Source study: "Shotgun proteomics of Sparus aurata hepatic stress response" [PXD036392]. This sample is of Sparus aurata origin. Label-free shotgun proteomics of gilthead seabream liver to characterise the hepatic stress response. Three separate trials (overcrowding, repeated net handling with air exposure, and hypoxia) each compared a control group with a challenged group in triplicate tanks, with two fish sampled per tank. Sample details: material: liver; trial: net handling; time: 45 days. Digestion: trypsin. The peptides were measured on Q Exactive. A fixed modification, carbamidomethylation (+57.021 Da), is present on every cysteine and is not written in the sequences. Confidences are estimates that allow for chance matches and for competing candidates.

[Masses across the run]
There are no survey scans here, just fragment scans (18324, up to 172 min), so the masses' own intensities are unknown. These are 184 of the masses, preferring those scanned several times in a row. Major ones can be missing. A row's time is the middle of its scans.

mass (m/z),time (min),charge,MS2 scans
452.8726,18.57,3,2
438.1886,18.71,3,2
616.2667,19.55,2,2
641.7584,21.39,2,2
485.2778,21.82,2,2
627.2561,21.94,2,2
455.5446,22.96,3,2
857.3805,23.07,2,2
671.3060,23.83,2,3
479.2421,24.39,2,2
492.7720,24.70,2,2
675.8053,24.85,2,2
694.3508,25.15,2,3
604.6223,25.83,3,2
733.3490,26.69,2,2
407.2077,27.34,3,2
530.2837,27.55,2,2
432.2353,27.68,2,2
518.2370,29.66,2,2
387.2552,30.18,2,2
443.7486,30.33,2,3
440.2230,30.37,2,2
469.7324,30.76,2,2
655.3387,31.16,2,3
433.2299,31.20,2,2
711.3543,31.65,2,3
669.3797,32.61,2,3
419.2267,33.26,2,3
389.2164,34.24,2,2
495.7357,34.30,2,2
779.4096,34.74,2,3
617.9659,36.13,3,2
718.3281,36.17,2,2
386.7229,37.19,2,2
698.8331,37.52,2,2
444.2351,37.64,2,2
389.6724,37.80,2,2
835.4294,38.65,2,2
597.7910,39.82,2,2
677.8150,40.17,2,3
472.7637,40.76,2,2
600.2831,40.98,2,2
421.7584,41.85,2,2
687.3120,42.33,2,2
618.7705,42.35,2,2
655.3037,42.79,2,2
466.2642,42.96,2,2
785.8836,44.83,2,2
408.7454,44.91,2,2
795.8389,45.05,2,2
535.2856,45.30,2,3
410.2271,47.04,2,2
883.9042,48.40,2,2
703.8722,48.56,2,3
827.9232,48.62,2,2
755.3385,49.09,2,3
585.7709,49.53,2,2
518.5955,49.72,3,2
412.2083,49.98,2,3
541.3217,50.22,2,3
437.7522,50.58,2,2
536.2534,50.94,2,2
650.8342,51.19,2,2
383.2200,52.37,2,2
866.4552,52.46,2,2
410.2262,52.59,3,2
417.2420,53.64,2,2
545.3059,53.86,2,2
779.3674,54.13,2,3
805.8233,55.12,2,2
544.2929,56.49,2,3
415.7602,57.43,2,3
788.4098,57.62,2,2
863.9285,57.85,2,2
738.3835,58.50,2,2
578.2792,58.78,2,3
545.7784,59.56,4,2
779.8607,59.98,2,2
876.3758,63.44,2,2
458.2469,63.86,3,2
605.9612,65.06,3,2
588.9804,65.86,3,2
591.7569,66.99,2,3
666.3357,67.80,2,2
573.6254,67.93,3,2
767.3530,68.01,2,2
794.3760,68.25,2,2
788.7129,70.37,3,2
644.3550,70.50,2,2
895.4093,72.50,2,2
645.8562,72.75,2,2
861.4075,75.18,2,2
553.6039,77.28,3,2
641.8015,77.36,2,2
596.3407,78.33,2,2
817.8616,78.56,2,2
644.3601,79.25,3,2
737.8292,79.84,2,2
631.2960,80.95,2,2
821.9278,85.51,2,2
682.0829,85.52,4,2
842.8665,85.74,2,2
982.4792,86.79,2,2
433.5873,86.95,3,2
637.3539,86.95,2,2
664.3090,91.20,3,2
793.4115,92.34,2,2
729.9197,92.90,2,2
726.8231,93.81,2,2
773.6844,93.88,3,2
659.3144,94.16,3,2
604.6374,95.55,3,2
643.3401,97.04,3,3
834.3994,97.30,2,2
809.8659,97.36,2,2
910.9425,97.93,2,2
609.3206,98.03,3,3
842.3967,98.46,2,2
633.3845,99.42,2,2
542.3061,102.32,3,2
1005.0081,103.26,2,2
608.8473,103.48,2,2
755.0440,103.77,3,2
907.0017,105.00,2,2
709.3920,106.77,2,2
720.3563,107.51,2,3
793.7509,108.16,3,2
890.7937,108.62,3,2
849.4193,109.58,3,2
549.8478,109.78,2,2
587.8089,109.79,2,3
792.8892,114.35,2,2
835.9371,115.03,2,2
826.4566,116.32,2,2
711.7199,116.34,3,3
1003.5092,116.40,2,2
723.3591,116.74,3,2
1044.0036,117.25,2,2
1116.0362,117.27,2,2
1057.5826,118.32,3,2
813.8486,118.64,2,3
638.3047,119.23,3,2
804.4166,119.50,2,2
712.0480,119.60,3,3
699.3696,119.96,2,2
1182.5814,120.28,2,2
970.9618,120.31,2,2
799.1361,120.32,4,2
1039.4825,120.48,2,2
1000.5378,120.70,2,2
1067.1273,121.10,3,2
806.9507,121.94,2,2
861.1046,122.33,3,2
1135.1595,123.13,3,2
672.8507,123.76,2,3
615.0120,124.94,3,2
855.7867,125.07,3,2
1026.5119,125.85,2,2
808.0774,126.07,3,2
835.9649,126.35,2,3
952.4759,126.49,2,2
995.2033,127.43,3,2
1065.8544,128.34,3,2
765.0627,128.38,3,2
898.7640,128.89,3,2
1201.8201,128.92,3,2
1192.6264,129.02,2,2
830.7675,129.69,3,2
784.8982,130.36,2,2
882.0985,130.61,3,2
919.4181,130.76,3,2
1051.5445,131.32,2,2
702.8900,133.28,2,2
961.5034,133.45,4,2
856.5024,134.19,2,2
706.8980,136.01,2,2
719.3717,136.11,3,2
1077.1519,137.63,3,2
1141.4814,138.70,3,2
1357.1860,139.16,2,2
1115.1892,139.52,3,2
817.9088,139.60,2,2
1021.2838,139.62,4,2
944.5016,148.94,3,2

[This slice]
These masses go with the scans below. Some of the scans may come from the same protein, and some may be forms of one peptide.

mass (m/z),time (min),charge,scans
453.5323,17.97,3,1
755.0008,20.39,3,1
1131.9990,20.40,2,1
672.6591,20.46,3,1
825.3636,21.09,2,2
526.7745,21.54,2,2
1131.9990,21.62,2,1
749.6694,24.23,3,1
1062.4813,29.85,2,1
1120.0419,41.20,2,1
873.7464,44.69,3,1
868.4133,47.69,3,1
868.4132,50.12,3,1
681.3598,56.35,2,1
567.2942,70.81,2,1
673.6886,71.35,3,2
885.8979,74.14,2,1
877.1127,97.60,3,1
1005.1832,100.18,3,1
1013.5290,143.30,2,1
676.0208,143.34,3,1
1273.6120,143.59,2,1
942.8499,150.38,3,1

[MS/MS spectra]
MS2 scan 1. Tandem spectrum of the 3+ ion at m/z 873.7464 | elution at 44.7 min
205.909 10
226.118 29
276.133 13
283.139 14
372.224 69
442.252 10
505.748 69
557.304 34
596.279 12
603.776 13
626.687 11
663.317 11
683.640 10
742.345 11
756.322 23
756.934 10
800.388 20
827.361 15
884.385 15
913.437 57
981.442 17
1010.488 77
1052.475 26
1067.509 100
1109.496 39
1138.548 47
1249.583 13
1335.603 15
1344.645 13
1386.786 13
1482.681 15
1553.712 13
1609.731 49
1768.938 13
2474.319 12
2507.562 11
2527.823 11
Fragment annotation:
372.224,y4
557.304,y6 +GQ
800.388,y9 +GAD
913.437,y10 +P[Oxidation]
1010.488,y11 +P
505.748,y11++
1067.509,y12 +G
1138.548,y13 +A
756.322,b8
827.361,b9 +A
884.385,b10 +G
981.442,b11 +P
1052.475,b12 +A
1109.496,b13 +G
603.776,b14++ +P
1609.731,b19
226.118,internal-QP
276.133,internal-AGF
283.139,internal-GQP
Call: GAP[Oxidation]GDRGEAGPAGPAGFAGPP[Oxidation]GADGQPGAK - very weak

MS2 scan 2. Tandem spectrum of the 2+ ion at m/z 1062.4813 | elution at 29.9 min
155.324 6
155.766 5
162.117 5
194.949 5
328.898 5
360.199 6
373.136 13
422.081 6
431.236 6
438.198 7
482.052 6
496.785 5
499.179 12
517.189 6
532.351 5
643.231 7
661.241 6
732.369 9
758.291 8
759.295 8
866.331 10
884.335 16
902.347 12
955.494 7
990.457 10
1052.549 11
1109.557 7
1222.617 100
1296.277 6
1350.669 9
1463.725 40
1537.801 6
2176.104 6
Fragment annotation:
360.199,y3 +GQR
431.236,y4 +A
955.494,y10
1052.549,y11 +P
1109.557,y12 +G
1222.617,y13 +P[Oxidation]
1350.669,y15 +GA
1463.725,y16 +P[Oxidation]
732.369,y16++
990.457,y22++
517.189,b6
661.241,b8 +GS
902.347,b11 +P[Oxidation]GA
499.179,b6-H2O
643.231,b8-H2O
884.335,b11-H2O
373.136,internal-P[Oxidation]GSD
438.198,internal-P[Oxidation]GPP[Oxidation]G
Call: GSP[Oxidation]GSDGSP[Oxidation]GAP[Oxidation]GPP[Oxidation]GPSGIAGQR - very weak

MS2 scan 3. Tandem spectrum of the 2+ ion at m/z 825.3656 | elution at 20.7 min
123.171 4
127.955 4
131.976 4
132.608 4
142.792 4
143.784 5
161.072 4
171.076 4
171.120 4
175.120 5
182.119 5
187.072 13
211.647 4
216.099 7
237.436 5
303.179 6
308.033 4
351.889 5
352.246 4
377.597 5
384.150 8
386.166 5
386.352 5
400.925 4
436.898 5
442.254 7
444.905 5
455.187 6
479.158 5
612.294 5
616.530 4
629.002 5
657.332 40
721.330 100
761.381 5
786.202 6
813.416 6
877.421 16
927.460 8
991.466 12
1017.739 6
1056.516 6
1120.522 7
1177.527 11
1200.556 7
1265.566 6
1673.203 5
Fragment annotation:
175.120,y1 +R
303.179,y3 +GA
721.330,y7
877.421,y9 +GV
991.466,y10 +N
1177.527,y12 +GE
187.072,b2 +GE
386.166,b5 +AGA
657.332,y7-CH4SO
927.460,y10-CH4SO
1056.516,y11-CH4SO
1200.556,y13-CH4SO
455.187,b6-H2O
171.076,internal-P[Oxidation]G
216.099,internal-GAS
Call: GEAGASGENGVP[Oxidation]GTM[Oxidation]GAR - moderate

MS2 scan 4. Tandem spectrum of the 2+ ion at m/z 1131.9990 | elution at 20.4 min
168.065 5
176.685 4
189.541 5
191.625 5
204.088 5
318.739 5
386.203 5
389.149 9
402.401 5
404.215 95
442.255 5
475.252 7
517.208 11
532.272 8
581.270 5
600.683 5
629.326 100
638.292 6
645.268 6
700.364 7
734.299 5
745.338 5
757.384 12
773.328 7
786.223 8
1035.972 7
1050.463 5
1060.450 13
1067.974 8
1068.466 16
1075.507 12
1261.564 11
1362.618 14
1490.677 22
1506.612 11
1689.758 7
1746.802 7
Fragment annotation:
404.215,y4
475.252,y5 +A
532.272,y6 +G
629.326,y7 +P
700.364,y8 +A
757.384,y9 +G
1075.507,y13
1261.564,y15 +GE
1362.618,y16 +T
1490.677,y18 +GA
1689.758,y20 +AQ
1746.802,y21 +G
1067.974,y25++
517.208,b6
645.268,b8 +GA
773.328,b9 +Q
1506.612,b18
386.203,y4-H2O
1035.972,y25-CH4SO++
581.270,b8-CH4SO
389.149,internal-P[Oxidation]GAM[Oxidation]
Call: GAP[Oxidation]GAM[Oxidation]GAQGATGESGSSGAPGAP[Oxidation]GSK - moderate

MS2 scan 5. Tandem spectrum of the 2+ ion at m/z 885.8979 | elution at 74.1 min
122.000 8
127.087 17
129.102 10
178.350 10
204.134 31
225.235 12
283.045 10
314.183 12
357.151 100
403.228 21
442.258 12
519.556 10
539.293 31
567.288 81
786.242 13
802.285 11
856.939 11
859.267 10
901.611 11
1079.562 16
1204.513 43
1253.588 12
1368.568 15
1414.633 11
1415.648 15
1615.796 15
Fragment annotation:
204.134,y2 +GK
403.228,y4 +AQ
1204.513,y11
1414.633,y13 +PI
357.151,b3 +[Formyl]-RGD
567.288,b5 +PI
1368.568,b12
129.102,y1-H2O
314.183,y3-H2O
539.293,a5
1415.648,y13 13C
Call: [Formyl]-RGDPIPEGWGCDAQGK - weak

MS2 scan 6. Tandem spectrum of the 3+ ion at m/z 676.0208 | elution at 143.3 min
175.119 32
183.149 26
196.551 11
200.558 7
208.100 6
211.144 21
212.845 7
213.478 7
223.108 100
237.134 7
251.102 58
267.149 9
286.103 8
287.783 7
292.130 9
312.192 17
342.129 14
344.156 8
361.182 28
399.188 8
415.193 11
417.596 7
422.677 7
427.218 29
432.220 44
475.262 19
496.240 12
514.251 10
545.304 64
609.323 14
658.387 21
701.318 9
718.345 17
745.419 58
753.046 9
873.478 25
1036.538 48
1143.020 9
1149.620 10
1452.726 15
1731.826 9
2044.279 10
Fragment annotation:
175.119,y1 +R
361.182,y3 +GE
432.220,y4 +A
545.304,y5 +L
658.387,y6 +I
745.419,y7 +S
873.478,y8 +Q
1036.538,y9 +Y
1149.620,y10 +I
1452.726,y13 +TDS
251.102,b2 +SY
344.156,y3-NH3
415.193,y4-NH3
208.100,y4-NH3++
223.108,a2
183.149,internal-IP-CO
211.144,internal-IP
292.130,internal-YQ
312.192,internal-PLT
427.218,internal-PLTD
514.251,internal-PLTDS
Call: SYIPLTDSIYQSILAGER - very strong

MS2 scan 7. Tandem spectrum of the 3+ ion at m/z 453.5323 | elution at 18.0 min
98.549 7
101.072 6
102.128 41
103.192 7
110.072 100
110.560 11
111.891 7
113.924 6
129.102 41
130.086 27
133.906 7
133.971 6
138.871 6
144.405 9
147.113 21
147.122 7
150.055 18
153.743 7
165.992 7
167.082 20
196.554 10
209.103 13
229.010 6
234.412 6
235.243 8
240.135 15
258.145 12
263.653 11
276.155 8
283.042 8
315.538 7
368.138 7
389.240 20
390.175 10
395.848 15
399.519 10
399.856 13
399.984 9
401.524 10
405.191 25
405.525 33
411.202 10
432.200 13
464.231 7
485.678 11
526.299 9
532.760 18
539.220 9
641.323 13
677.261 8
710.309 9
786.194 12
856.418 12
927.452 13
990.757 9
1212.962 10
Fragment annotation:
147.113,y1 +K
276.155,y2 +E
389.240,y3 +L
526.299,y4 +H
263.653,y4++
641.323,y5 +D
856.418,y7 +SQ
927.452,y8 +A
464.231,y8++
532.760,y9++ +H
485.678,b8++
129.102,y1-H2O
130.086,y1-NH3
258.145,y2-H2O
368.138,b3-CH4SO
432.200,prec-CH4SO+++
101.072,Q immonium
110.072,H immonium
Call: M[Oxidation]M[Oxidation]HASQDHLEK - very strong

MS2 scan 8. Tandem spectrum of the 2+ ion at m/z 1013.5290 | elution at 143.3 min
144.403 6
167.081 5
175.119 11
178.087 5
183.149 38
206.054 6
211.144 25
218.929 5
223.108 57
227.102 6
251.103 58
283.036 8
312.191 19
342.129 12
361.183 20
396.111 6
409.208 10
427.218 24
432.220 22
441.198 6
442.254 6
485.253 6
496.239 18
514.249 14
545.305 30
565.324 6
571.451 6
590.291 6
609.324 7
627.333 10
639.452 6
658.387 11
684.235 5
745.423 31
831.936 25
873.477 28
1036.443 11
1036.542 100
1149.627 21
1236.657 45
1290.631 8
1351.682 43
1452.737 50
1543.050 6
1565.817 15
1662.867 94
The same neutral mass as scan 6, in a different charge state and at about the same time. The peaks in common include scan 6's y4, y5, y6, y7, y8, y9, y10 and y13.
Fragment annotation:
175.119,y1 +R
361.183,y3 +GE
432.220,y4 +A
545.305,y5 +L
658.387,y6 +I
745.423,y7 +S
873.477,y8 +Q
1036.542,y9 +Y
1149.627,y10 +I
1236.657,y11 +S
1351.682,y12 +D
1452.737,y13 +T
1565.817,y14 +L
1662.867,y15 +P
831.936,y15++
251.103,b2 +SY
223.108,a2
183.149,internal-IP-CO
211.144,internal-IP
312.191,internal-PLT
427.218,internal-PLTD
514.249,internal-PLTDS
627.333,internal-PLTDSI
Call: SYIPLTDSIYQSILAGER - very strong

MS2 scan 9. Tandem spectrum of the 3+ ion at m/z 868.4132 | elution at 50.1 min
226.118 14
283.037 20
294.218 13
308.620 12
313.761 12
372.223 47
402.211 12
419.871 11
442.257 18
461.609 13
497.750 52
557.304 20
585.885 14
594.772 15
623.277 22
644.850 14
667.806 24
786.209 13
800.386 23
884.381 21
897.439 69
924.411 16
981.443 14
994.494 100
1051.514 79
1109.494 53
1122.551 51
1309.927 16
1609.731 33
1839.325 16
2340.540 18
Fragment annotation:
372.223,y4
557.304,y6 +GQ
800.386,y9 +GAD
897.439,y10 +P
994.494,y11 +P
497.750,y11++
1051.514,y12 +G
1122.551,y13 +A
884.381,b10
981.443,b11 +P
1109.494,b13 +AG
667.806,b16++ +PAG
1609.731,b19 +FAG
594.772,b14-H2O++
226.118,internal-QP
Call: GAP[Oxidation]GDRGEAGPAGPAGFAGPPGADGQPGAK - very weak

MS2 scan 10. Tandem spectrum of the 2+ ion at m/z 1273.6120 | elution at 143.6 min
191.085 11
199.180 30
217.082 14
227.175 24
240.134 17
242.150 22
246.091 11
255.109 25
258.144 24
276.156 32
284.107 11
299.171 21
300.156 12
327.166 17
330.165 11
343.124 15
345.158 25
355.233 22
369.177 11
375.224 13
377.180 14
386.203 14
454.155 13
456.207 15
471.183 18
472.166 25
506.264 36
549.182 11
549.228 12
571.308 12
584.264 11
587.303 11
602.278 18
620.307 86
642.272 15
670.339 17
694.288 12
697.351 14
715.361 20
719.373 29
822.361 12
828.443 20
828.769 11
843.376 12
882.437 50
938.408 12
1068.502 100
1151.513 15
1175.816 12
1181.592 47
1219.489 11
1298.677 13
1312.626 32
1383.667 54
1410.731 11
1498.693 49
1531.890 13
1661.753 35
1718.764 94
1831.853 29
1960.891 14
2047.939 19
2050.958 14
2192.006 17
Fragment annotation:
276.156,y2 +EK
375.224,y3 +V
506.264,y4 +M
620.307,y5 +N
719.373,y6 +V
882.437,y7 +Y
1068.502,y9 +GE
1181.592,y10 +L
1312.626,y11 +M
1383.667,y12 +A
1498.693,y13 +D
1661.753,y14 +Y
1718.764,y15 +G
1831.853,y16 +L
1960.891,y17 +E
2047.939,y18 +S
2192.006,y20 +GS
227.175,b2 +IL
355.233,b3 +Q
715.361,b7
828.443,b8 +L
258.144,y2-H2O
1151.513,y21-H2O++
697.351,b7-H2O
199.180,a2
217.082,internal-SE
242.150,internal-LQ
246.091,internal-NM
299.171,internal-LQG
300.156,internal-ELG
330.165,internal-SEL
345.158,internal-VNM
377.180,internal-YVN
386.203,internal-LQGS
Call: ILQGSSELGYDAMLGEYVNMVEK - very strong

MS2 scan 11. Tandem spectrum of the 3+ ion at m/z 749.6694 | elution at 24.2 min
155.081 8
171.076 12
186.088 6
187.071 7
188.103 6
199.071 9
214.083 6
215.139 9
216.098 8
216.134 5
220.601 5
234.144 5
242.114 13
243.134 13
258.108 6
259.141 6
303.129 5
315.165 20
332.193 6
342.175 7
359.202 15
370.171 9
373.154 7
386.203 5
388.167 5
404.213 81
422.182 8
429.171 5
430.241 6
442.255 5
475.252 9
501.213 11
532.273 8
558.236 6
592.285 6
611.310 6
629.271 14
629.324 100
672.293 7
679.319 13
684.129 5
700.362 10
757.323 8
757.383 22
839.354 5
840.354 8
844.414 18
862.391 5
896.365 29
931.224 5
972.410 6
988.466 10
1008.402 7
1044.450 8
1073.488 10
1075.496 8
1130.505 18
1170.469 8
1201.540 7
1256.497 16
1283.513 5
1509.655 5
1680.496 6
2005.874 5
Fragment annotation:
234.144,y2 +SK
404.213,y4 +P[Oxidation]G
475.252,y5 +A
532.273,y6 +G
629.324,y7 +P
315.165,y7++
700.362,y8 +A
757.383,y9 +G
844.414,y10 +S
988.466,y12 +GS
1075.496,y13 +S
2005.874,y24
242.114,b3 +GAP[Oxidation]
370.171,b5 +GA
501.213,b6 +M
558.236,b7 +G
629.271,b8 +A
757.323,b9 +Q
216.134,y2-H2O
386.203,y4-H2O
611.310,y7-H2O
342.175,y8-NH3++
155.081,internal-PG
171.076,internal-P[Oxidation]G
186.088,internal-QG
187.071,internal-GE
216.098,internal-SGA
258.108,internal-P[Oxidation]GS
303.129,internal-SSGA
373.154,internal-P[Oxidation]GAM
388.167,internal-MGAQ
Call: GAP[Oxidation]GAMGAQGATGESGSSGAPGAP[Oxidation]GSK - moderate

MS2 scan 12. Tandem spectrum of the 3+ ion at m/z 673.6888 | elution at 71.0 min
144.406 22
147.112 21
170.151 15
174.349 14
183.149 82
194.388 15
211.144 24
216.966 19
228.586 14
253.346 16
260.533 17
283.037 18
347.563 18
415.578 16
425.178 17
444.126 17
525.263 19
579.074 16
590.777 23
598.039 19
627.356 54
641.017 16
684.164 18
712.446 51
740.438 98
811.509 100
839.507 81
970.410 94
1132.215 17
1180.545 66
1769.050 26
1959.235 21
Fragment annotation:
147.112,y1 +K
525.263,y5
970.410,y10
1180.545,y12 +PI
590.777,y12++
627.356,b7
740.438,b8 +L
839.507,b9 +V
712.446,a8
811.509,a9
183.149,internal-PI-CO
211.144,internal-PI
Call: RVLSGGGLVPIGGSEDTGGYK - strong

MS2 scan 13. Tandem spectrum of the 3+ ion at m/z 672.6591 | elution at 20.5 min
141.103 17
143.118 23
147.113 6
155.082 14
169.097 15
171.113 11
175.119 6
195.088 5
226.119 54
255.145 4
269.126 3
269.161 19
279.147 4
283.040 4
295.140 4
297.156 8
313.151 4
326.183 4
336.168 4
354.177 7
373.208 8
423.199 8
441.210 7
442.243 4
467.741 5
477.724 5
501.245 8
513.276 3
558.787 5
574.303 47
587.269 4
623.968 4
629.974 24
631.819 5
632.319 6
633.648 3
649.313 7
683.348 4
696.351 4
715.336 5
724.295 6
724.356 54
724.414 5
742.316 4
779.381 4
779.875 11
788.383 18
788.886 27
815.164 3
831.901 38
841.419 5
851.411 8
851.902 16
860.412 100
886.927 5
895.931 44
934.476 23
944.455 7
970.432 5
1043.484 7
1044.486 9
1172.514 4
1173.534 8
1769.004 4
Fragment annotation:
175.119,y1 +R
513.276,y5
683.348,y7 +P[Oxidation]G
934.476,y10 +PGP
467.741,y10++
574.303,y12++ +GR
631.819,y13++ +D
724.356,y15++ +GQ
788.383,y16++ +Q
831.901,y17++ +S
860.412,y18++ +G
895.931,y19++ +A
944.455,y20++ +P
629.974,y20+++
226.119,b3 +AGP
297.156,b4 +A
354.177,b5 +G
441.210,b6 +S
255.145,y2-NH3
779.381,y16-H2O++
779.875,y16-NH3++
851.411,y18-H2O++
851.902,y18-NH3++
886.927,y19-H2O++
279.147,b4-H2O
336.168,b5-H2O
423.199,b6-H2O
269.161,a4
326.183,a5
141.103,internal-PA-CO
155.082,internal-GP
169.097,internal-PA
313.151,internal-PAGS
632.319,y13++ 13C
788.886,y16++ 13C
Call: AGPAGSQGQDGRPGPP[Oxidation]GPSGPR - moderate

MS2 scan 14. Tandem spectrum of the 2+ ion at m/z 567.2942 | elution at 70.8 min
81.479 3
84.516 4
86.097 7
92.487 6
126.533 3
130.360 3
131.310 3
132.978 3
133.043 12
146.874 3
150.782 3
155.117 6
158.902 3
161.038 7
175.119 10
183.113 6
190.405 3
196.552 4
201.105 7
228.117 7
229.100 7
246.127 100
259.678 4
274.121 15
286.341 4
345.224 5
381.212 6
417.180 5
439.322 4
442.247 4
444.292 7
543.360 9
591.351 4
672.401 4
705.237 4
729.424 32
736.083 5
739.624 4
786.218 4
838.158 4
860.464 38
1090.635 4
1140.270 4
Fragment annotation:
175.119,y1 +R
345.224,y3 +AV
444.292,y4 +V
543.360,y5 +V
672.401,y6 +E
729.424,y7 +G
860.464,y8 +M
274.121,b2 +CI
133.043,a1
246.127,a2
417.180,internal-MGEV
86.097,L/I immonium
Call: CIMGEVVAVR - very strong

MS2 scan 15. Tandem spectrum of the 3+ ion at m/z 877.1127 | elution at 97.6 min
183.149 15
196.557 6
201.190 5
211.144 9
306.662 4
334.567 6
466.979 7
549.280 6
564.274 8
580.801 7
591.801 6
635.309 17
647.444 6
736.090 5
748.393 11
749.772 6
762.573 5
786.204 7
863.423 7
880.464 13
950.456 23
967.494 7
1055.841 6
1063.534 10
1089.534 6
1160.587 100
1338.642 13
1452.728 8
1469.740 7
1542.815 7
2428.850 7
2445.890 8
Fragment annotation:
564.274,y5
635.309,y6 +A
748.393,y7 +I
863.423,y8 +D
950.456,y9 +S
1063.534,y10 +I
1160.587,y11 +P
580.801,y11++
549.280,b6
880.464,b9 +IFA
967.494,b10 +S
591.801,b12++ +NT
1469.740,b15 +SSL
1338.642,b14-H2O
1452.728,b15-NH3
183.149,internal-LP-CO
211.144,internal-LP
Call: AAPAHTIFASNTSSLPISDIASSTNR - strong

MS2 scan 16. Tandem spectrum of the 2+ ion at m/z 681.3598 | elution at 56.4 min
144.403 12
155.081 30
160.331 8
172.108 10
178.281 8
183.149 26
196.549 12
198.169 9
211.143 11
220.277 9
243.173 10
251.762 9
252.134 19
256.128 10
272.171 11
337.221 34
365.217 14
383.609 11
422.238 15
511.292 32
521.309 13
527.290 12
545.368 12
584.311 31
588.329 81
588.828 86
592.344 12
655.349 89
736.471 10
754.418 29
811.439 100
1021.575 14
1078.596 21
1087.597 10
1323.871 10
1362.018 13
Fragment annotation:
272.171,y2 +PR
527.290,y5 +PTG
584.311,y6 +G
655.349,y7 +A
754.418,y8 +V
811.439,y9 +G
1021.575,y11 +PL
511.292,y11++
1078.596,y12 +G
588.329,y13++ +P
256.128,a3
155.081,internal-PG
183.149,internal-PL-CO
211.143,internal-PL
252.134,internal-PGP
365.217,internal-PGPL
422.238,internal-PGPLG
521.309,internal-PGPLGV
588.828,y13++ 13C
Call: GEPGPLGVAGPTGPR - very strong

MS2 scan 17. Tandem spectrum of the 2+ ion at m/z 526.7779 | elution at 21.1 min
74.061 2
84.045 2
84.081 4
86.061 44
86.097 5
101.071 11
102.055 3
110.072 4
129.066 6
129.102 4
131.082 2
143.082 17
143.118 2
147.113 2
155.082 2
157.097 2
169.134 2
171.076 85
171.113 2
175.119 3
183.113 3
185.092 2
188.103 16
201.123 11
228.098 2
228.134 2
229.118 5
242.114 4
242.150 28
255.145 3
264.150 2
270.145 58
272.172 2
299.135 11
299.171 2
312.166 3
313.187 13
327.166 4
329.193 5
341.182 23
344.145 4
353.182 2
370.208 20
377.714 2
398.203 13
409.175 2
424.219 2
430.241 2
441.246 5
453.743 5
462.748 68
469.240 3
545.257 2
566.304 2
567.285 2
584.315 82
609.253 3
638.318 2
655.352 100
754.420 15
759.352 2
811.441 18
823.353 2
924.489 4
Fragment annotation:
175.119,y1 +R
272.172,y2 +P
329.193,y3 +G
430.241,y4 +T
584.315,y6 +GP
655.352,y7 +A
754.420,y8 +V
377.714,y8++
811.441,y9 +G
924.489,y10 +P[Oxidation]
462.748,y10++
129.066,b2 +GA
242.114,b3 +P[Oxidation]
299.135,b4 +G
398.203,b5 +V
469.240,b6 +A
255.145,y2-NH3
312.166,y3-NH3
566.304,y6-H2O
567.285,y6-NH3
453.743,y10-H2O++
101.071,a2
370.208,a5
441.246,a6
129.102,internal-GV-CO
143.082,internal-P[Oxidation]G-CO
143.118,internal-VA-CO
155.082,internal-GP
157.097,internal-GV
171.076,internal-P[Oxidation]G
171.113,internal-VA
185.092,internal-AP[Oxidation]
228.134,internal-GVA
270.145,internal-P[Oxidation]GV
327.166,internal-AGPT
341.182,internal-AP[Oxidation]GV
353.182,internal-PTGP
74.061,T immonium
Call: GAP[Oxidation]GVAGPTGPR - strong

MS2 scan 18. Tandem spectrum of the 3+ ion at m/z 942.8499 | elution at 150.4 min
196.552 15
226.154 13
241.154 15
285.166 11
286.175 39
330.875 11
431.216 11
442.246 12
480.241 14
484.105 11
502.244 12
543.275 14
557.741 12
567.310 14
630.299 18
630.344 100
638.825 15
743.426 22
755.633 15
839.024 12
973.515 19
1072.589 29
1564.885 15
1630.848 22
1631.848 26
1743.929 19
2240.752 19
Fragment annotation:
630.344,y5
743.426,y6 +I
973.515,y8 +TE
1072.589,y9 +V
1630.848,y15
1743.929,y16 +L
286.175,b3 +TAL
567.310,b6-H2O
226.154,internal-PK
1631.848,y15 13C
Call: TALLDAAGVASLLSTAEAVVTEIPKEEK - strong

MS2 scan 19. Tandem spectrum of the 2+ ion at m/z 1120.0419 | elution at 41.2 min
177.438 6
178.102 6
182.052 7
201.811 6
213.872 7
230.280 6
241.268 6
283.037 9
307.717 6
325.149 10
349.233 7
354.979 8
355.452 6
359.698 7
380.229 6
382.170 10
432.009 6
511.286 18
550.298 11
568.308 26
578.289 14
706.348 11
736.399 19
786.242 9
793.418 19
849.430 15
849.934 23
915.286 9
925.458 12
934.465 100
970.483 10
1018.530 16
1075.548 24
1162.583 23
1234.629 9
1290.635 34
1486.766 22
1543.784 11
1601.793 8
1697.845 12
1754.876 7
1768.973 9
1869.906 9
Fragment annotation:
511.286,y5
568.308,y6 +G
736.399,y8 +PA
793.418,y9 +G
1018.530,y11 +PQ
1075.548,y12 +G
1162.583,y13 +S
1290.635,y15 +GA
1486.766,y17 +PV
1543.784,y18 +G
1697.845,y20 +PG
849.430,y20++
1754.876,y21 +G
934.465,y22++ +P[Oxidation]
925.458,y22-H2O++
325.149,internal-P[Oxidation]GPG
382.170,internal-P[Oxidation]GPGG
849.934,y20++ 13C
Call: GDAGAP[Oxidation]GPGGPVGASGPQGPAGPP[Oxidation]GPK - weak / GDAGAP[Oxidation]GPGGPVGASGPQGPAGP[Oxidation]PGPK - very weak
Same sequence; the site is what is uncertain.

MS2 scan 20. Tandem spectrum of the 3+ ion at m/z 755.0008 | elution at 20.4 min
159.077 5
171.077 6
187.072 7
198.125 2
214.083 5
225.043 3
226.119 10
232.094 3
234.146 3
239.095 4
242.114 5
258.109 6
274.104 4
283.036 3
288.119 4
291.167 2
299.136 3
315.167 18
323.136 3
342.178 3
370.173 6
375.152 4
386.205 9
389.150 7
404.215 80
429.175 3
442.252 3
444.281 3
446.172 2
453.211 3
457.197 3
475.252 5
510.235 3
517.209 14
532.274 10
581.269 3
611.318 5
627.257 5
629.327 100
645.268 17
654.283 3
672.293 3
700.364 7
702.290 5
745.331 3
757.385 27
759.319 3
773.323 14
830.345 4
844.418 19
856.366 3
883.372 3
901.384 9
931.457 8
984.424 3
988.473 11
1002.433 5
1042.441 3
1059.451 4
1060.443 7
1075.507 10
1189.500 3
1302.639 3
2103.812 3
Fragment annotation:
234.146,y2 +SK
291.167,y3 +G
404.215,y4 +P[Oxidation]
475.252,y5 +A
532.274,y6 +G
629.327,y7 +P
315.167,y7++
700.364,y8 +A
757.385,y9 +G
844.418,y10 +S
931.457,y11 +S
988.473,y12 +G
1075.507,y13 +S
242.114,b3 +GAP[Oxidation]
299.136,b4 +G
370.173,b5 +A
517.209,b6 +M[Oxidation]
645.268,b8 +GA
773.323,b9 +Q
830.345,b10 +G
901.384,b11 +A
1002.433,b12 +T
1059.451,b13 +G
386.205,y4-H2O
611.318,y7-H2O
453.211,b6-CH4SO
510.235,b7-CH4SO
581.269,b8-CH4SO
627.257,b8-H2O
883.372,b11-H2O
984.424,b12-H2O
342.178,a5
745.331,a9
159.077,internal-TG
171.077,internal-P[Oxidation]G
187.072,internal-GE
214.083,internal-SGS-H2O
226.119,internal-GAP
232.094,internal-SGS
258.109,internal-P[Oxidation]GS
274.104,internal-GES
288.119,internal-TGE
375.152,internal-TGES
389.150,internal-P[Oxidation]GAM[Oxidation]
446.172,internal-P[Oxidation]GAM[Oxidation]G
Call: GAP[Oxidation]GAM[Oxidation]GAQGATGESGSSGAPGAP[Oxidation]GSK - moderate

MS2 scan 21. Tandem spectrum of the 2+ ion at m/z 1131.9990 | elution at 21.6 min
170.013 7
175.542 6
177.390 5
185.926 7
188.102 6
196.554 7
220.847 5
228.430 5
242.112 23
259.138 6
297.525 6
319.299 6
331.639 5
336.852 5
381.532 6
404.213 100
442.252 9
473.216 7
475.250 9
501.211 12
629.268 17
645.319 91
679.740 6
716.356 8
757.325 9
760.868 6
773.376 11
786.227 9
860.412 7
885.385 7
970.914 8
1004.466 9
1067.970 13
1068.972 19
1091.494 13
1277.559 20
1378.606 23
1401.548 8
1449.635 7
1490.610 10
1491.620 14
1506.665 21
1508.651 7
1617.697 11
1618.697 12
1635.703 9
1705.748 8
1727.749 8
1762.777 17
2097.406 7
Fragment annotation:
404.213,y4
475.250,y5 +A
645.319,y7 +P[Oxidation]G
716.356,y8 +A
773.376,y9 +G
860.412,y10 +S
1004.466,y12 +GS
1091.494,y13 +S
1277.559,y15 +GE
1378.606,y16 +T
1449.635,y17 +A
1506.665,y18 +G
1705.748,y20 +AQ
1762.777,y21 +G
1067.970,y25++
242.112,b3 +GAP[Oxidation]
501.211,b6 +GAM
629.268,b8 +GA
757.325,b9 +Q
885.385,b11 +GA
1490.610,b18
1617.697,y19-NH3
473.216,a6
1491.620,b18 13C
1618.697,y19-NH3 13C
Call: GAP[Oxidation]GAMGAQGATGESGSSGAP[Oxidation]GAP[Oxidation]GSK - moderate / GAPGAM[Oxidation]GAQGATGESGSSGAP[Oxidation]GAP[Oxidation]GSK - very weak
Same sequence; the site is what is uncertain.

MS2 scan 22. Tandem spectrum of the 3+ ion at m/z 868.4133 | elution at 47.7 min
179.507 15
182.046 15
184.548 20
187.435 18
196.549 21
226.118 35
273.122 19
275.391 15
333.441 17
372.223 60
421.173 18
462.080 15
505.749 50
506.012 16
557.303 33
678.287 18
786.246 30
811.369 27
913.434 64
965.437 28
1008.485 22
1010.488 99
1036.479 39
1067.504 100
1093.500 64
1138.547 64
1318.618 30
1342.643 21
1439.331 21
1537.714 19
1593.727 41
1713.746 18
Fragment annotation:
372.223,y4
557.303,y6 +GQ
913.434,y10
1010.488,y11 +P
505.749,y11++
1067.504,y12 +G
1138.547,y13 +A
1342.643,y15 +GF
226.118,b3 +GAP
811.369,b9
965.437,b11 +GP
1036.479,b12 +A
1093.500,b13 +G
1318.618,b16 +PAG
1593.727,b19 +FAG
1008.485,a12
Call: GAPGDRGEAGPAGPAGFAGPP[Oxidation]GADGQPGAK - very weak

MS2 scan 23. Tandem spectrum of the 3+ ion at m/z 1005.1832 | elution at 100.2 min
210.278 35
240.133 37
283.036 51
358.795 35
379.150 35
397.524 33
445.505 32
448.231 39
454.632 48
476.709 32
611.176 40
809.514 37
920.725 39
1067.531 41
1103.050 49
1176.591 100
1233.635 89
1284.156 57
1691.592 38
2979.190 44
Fragment annotation:
1067.531,y20++
1103.050,y21++ +A
1176.591,y22++ +F
240.133,b3 +AAP
448.231,b5 +AH
Call: AAPAHTIFASNTSSLPISDIASSTNRLDR - weak

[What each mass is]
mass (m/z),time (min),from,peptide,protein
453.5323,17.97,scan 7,M[Oxidation]M[Oxidation]HASQDHLEK,Nucleoside diphosphate kinase (A0A671VSM6)
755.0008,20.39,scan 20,GAP[Oxidation]GAM[Oxidation]GAQGATGESGSSGAPGAP[Oxidation]GSK (uncertain),"COL1A1, if the peptide is right"
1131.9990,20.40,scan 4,GAP[Oxidation]GAM[Oxidation]GAQGATGESGSSGAPGAP[Oxidation]GSK (uncertain),"COL1A1, if the peptide is right"
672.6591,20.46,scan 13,AGPAGSQGQDGRPGPP[Oxidation]GPSGPR (uncertain),"COL1A1, if the peptide is right"
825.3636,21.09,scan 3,GEAGASGENGVP[Oxidation]GTM[Oxidation]GAR (uncertain),"COL1A1, if the peptide is right"
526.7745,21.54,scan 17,GAP[Oxidation]GVAGPTGPR,COL1A1
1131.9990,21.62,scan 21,GAP[Oxidation]GAMGAQGATGESGSSGAP[Oxidation]GAP[Oxidation]GSK (uncertain),"COL1A1, if the peptide is right"
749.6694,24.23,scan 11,GAP[Oxidation]GAMGAQGATGESGSSGAPGAP[Oxidation]GSK (uncertain),"COL1A1, if the peptide is right"
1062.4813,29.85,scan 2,GSP[Oxidation]GSDGSP[Oxidation]GAP[Oxidation]GPP[Oxidation]GPSGIAGQR (only a guess),"COL1A1, if the peptide is right"
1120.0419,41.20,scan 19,GDAGAP[Oxidation]GPGGPVGASGPQGPAGPP[Oxidation]GPK (uncertain),"COL1A1, if the peptide is right"
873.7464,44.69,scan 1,GAP[Oxidation]GDRGEAGPAGPAGFAGPP[Oxidation]GADGQPGAK (only a guess),"COL1A1, if the peptide is right"
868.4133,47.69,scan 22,GAPGDRGEAGPAGPAGFAGPP[Oxidation]GADGQPGAK (only a guess),"COL1A1, if the peptide is right"
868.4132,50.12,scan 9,GAP[Oxidation]GDRGEAGPAGPAGFAGPPGADGQPGAK (only a guess),"COL1A1, if the peptide is right"
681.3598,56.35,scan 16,GEPGPLGVAGPTGPR,COL1A1
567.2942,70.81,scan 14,CIMGEVVAVR,fabp4a
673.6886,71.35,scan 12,RVLSGGGLVPIGGSEDTGGYK,Uncharacterized oxidoreductase YjmC-like (A0A671UD72)
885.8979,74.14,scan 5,[Formyl]-RGDPIPEGWGCDAQGK (only a guess),"Uncharacterized oxidoreductase YjmC-like (A0A671UD72), if the peptide is right"
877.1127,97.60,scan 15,AAPAHTIFASNTSSLPISDIASSTNR,HADH
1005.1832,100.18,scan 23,AAPAHTIFASNTSSLPISDIASSTNRLDR (uncertain),"HADH, if the peptide is right"
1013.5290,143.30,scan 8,SYIPLTDSIYQSILAGER,SLC27A6
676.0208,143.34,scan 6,SYIPLTDSIYQSILAGER,SLC27A6
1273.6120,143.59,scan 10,ILQGSSELGYDAMLGEYVNMVEK,HSPD1
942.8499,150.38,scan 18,TALLDAAGVASLLSTAEAVVTEIPKEEK,HSPD1

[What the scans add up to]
- Scans 10 and 18: 2 peptides of 60 kDa heat shock protein, mitochondrial (HSPD1, A0A671YK64). These scans cover residues 494-516 and 527-554 of its 579 residues.
- Scans 16 and 17: 2 peptides of Collagen, type I, alpha 1b (COL1A1, A0A671YFV1). These scans cover residues 670-681 and 766-780 of its 1408 residues. Scans 1, 2, 3, 4, 9, 11, 13, 19, 20, 21 and 22 may belong here too.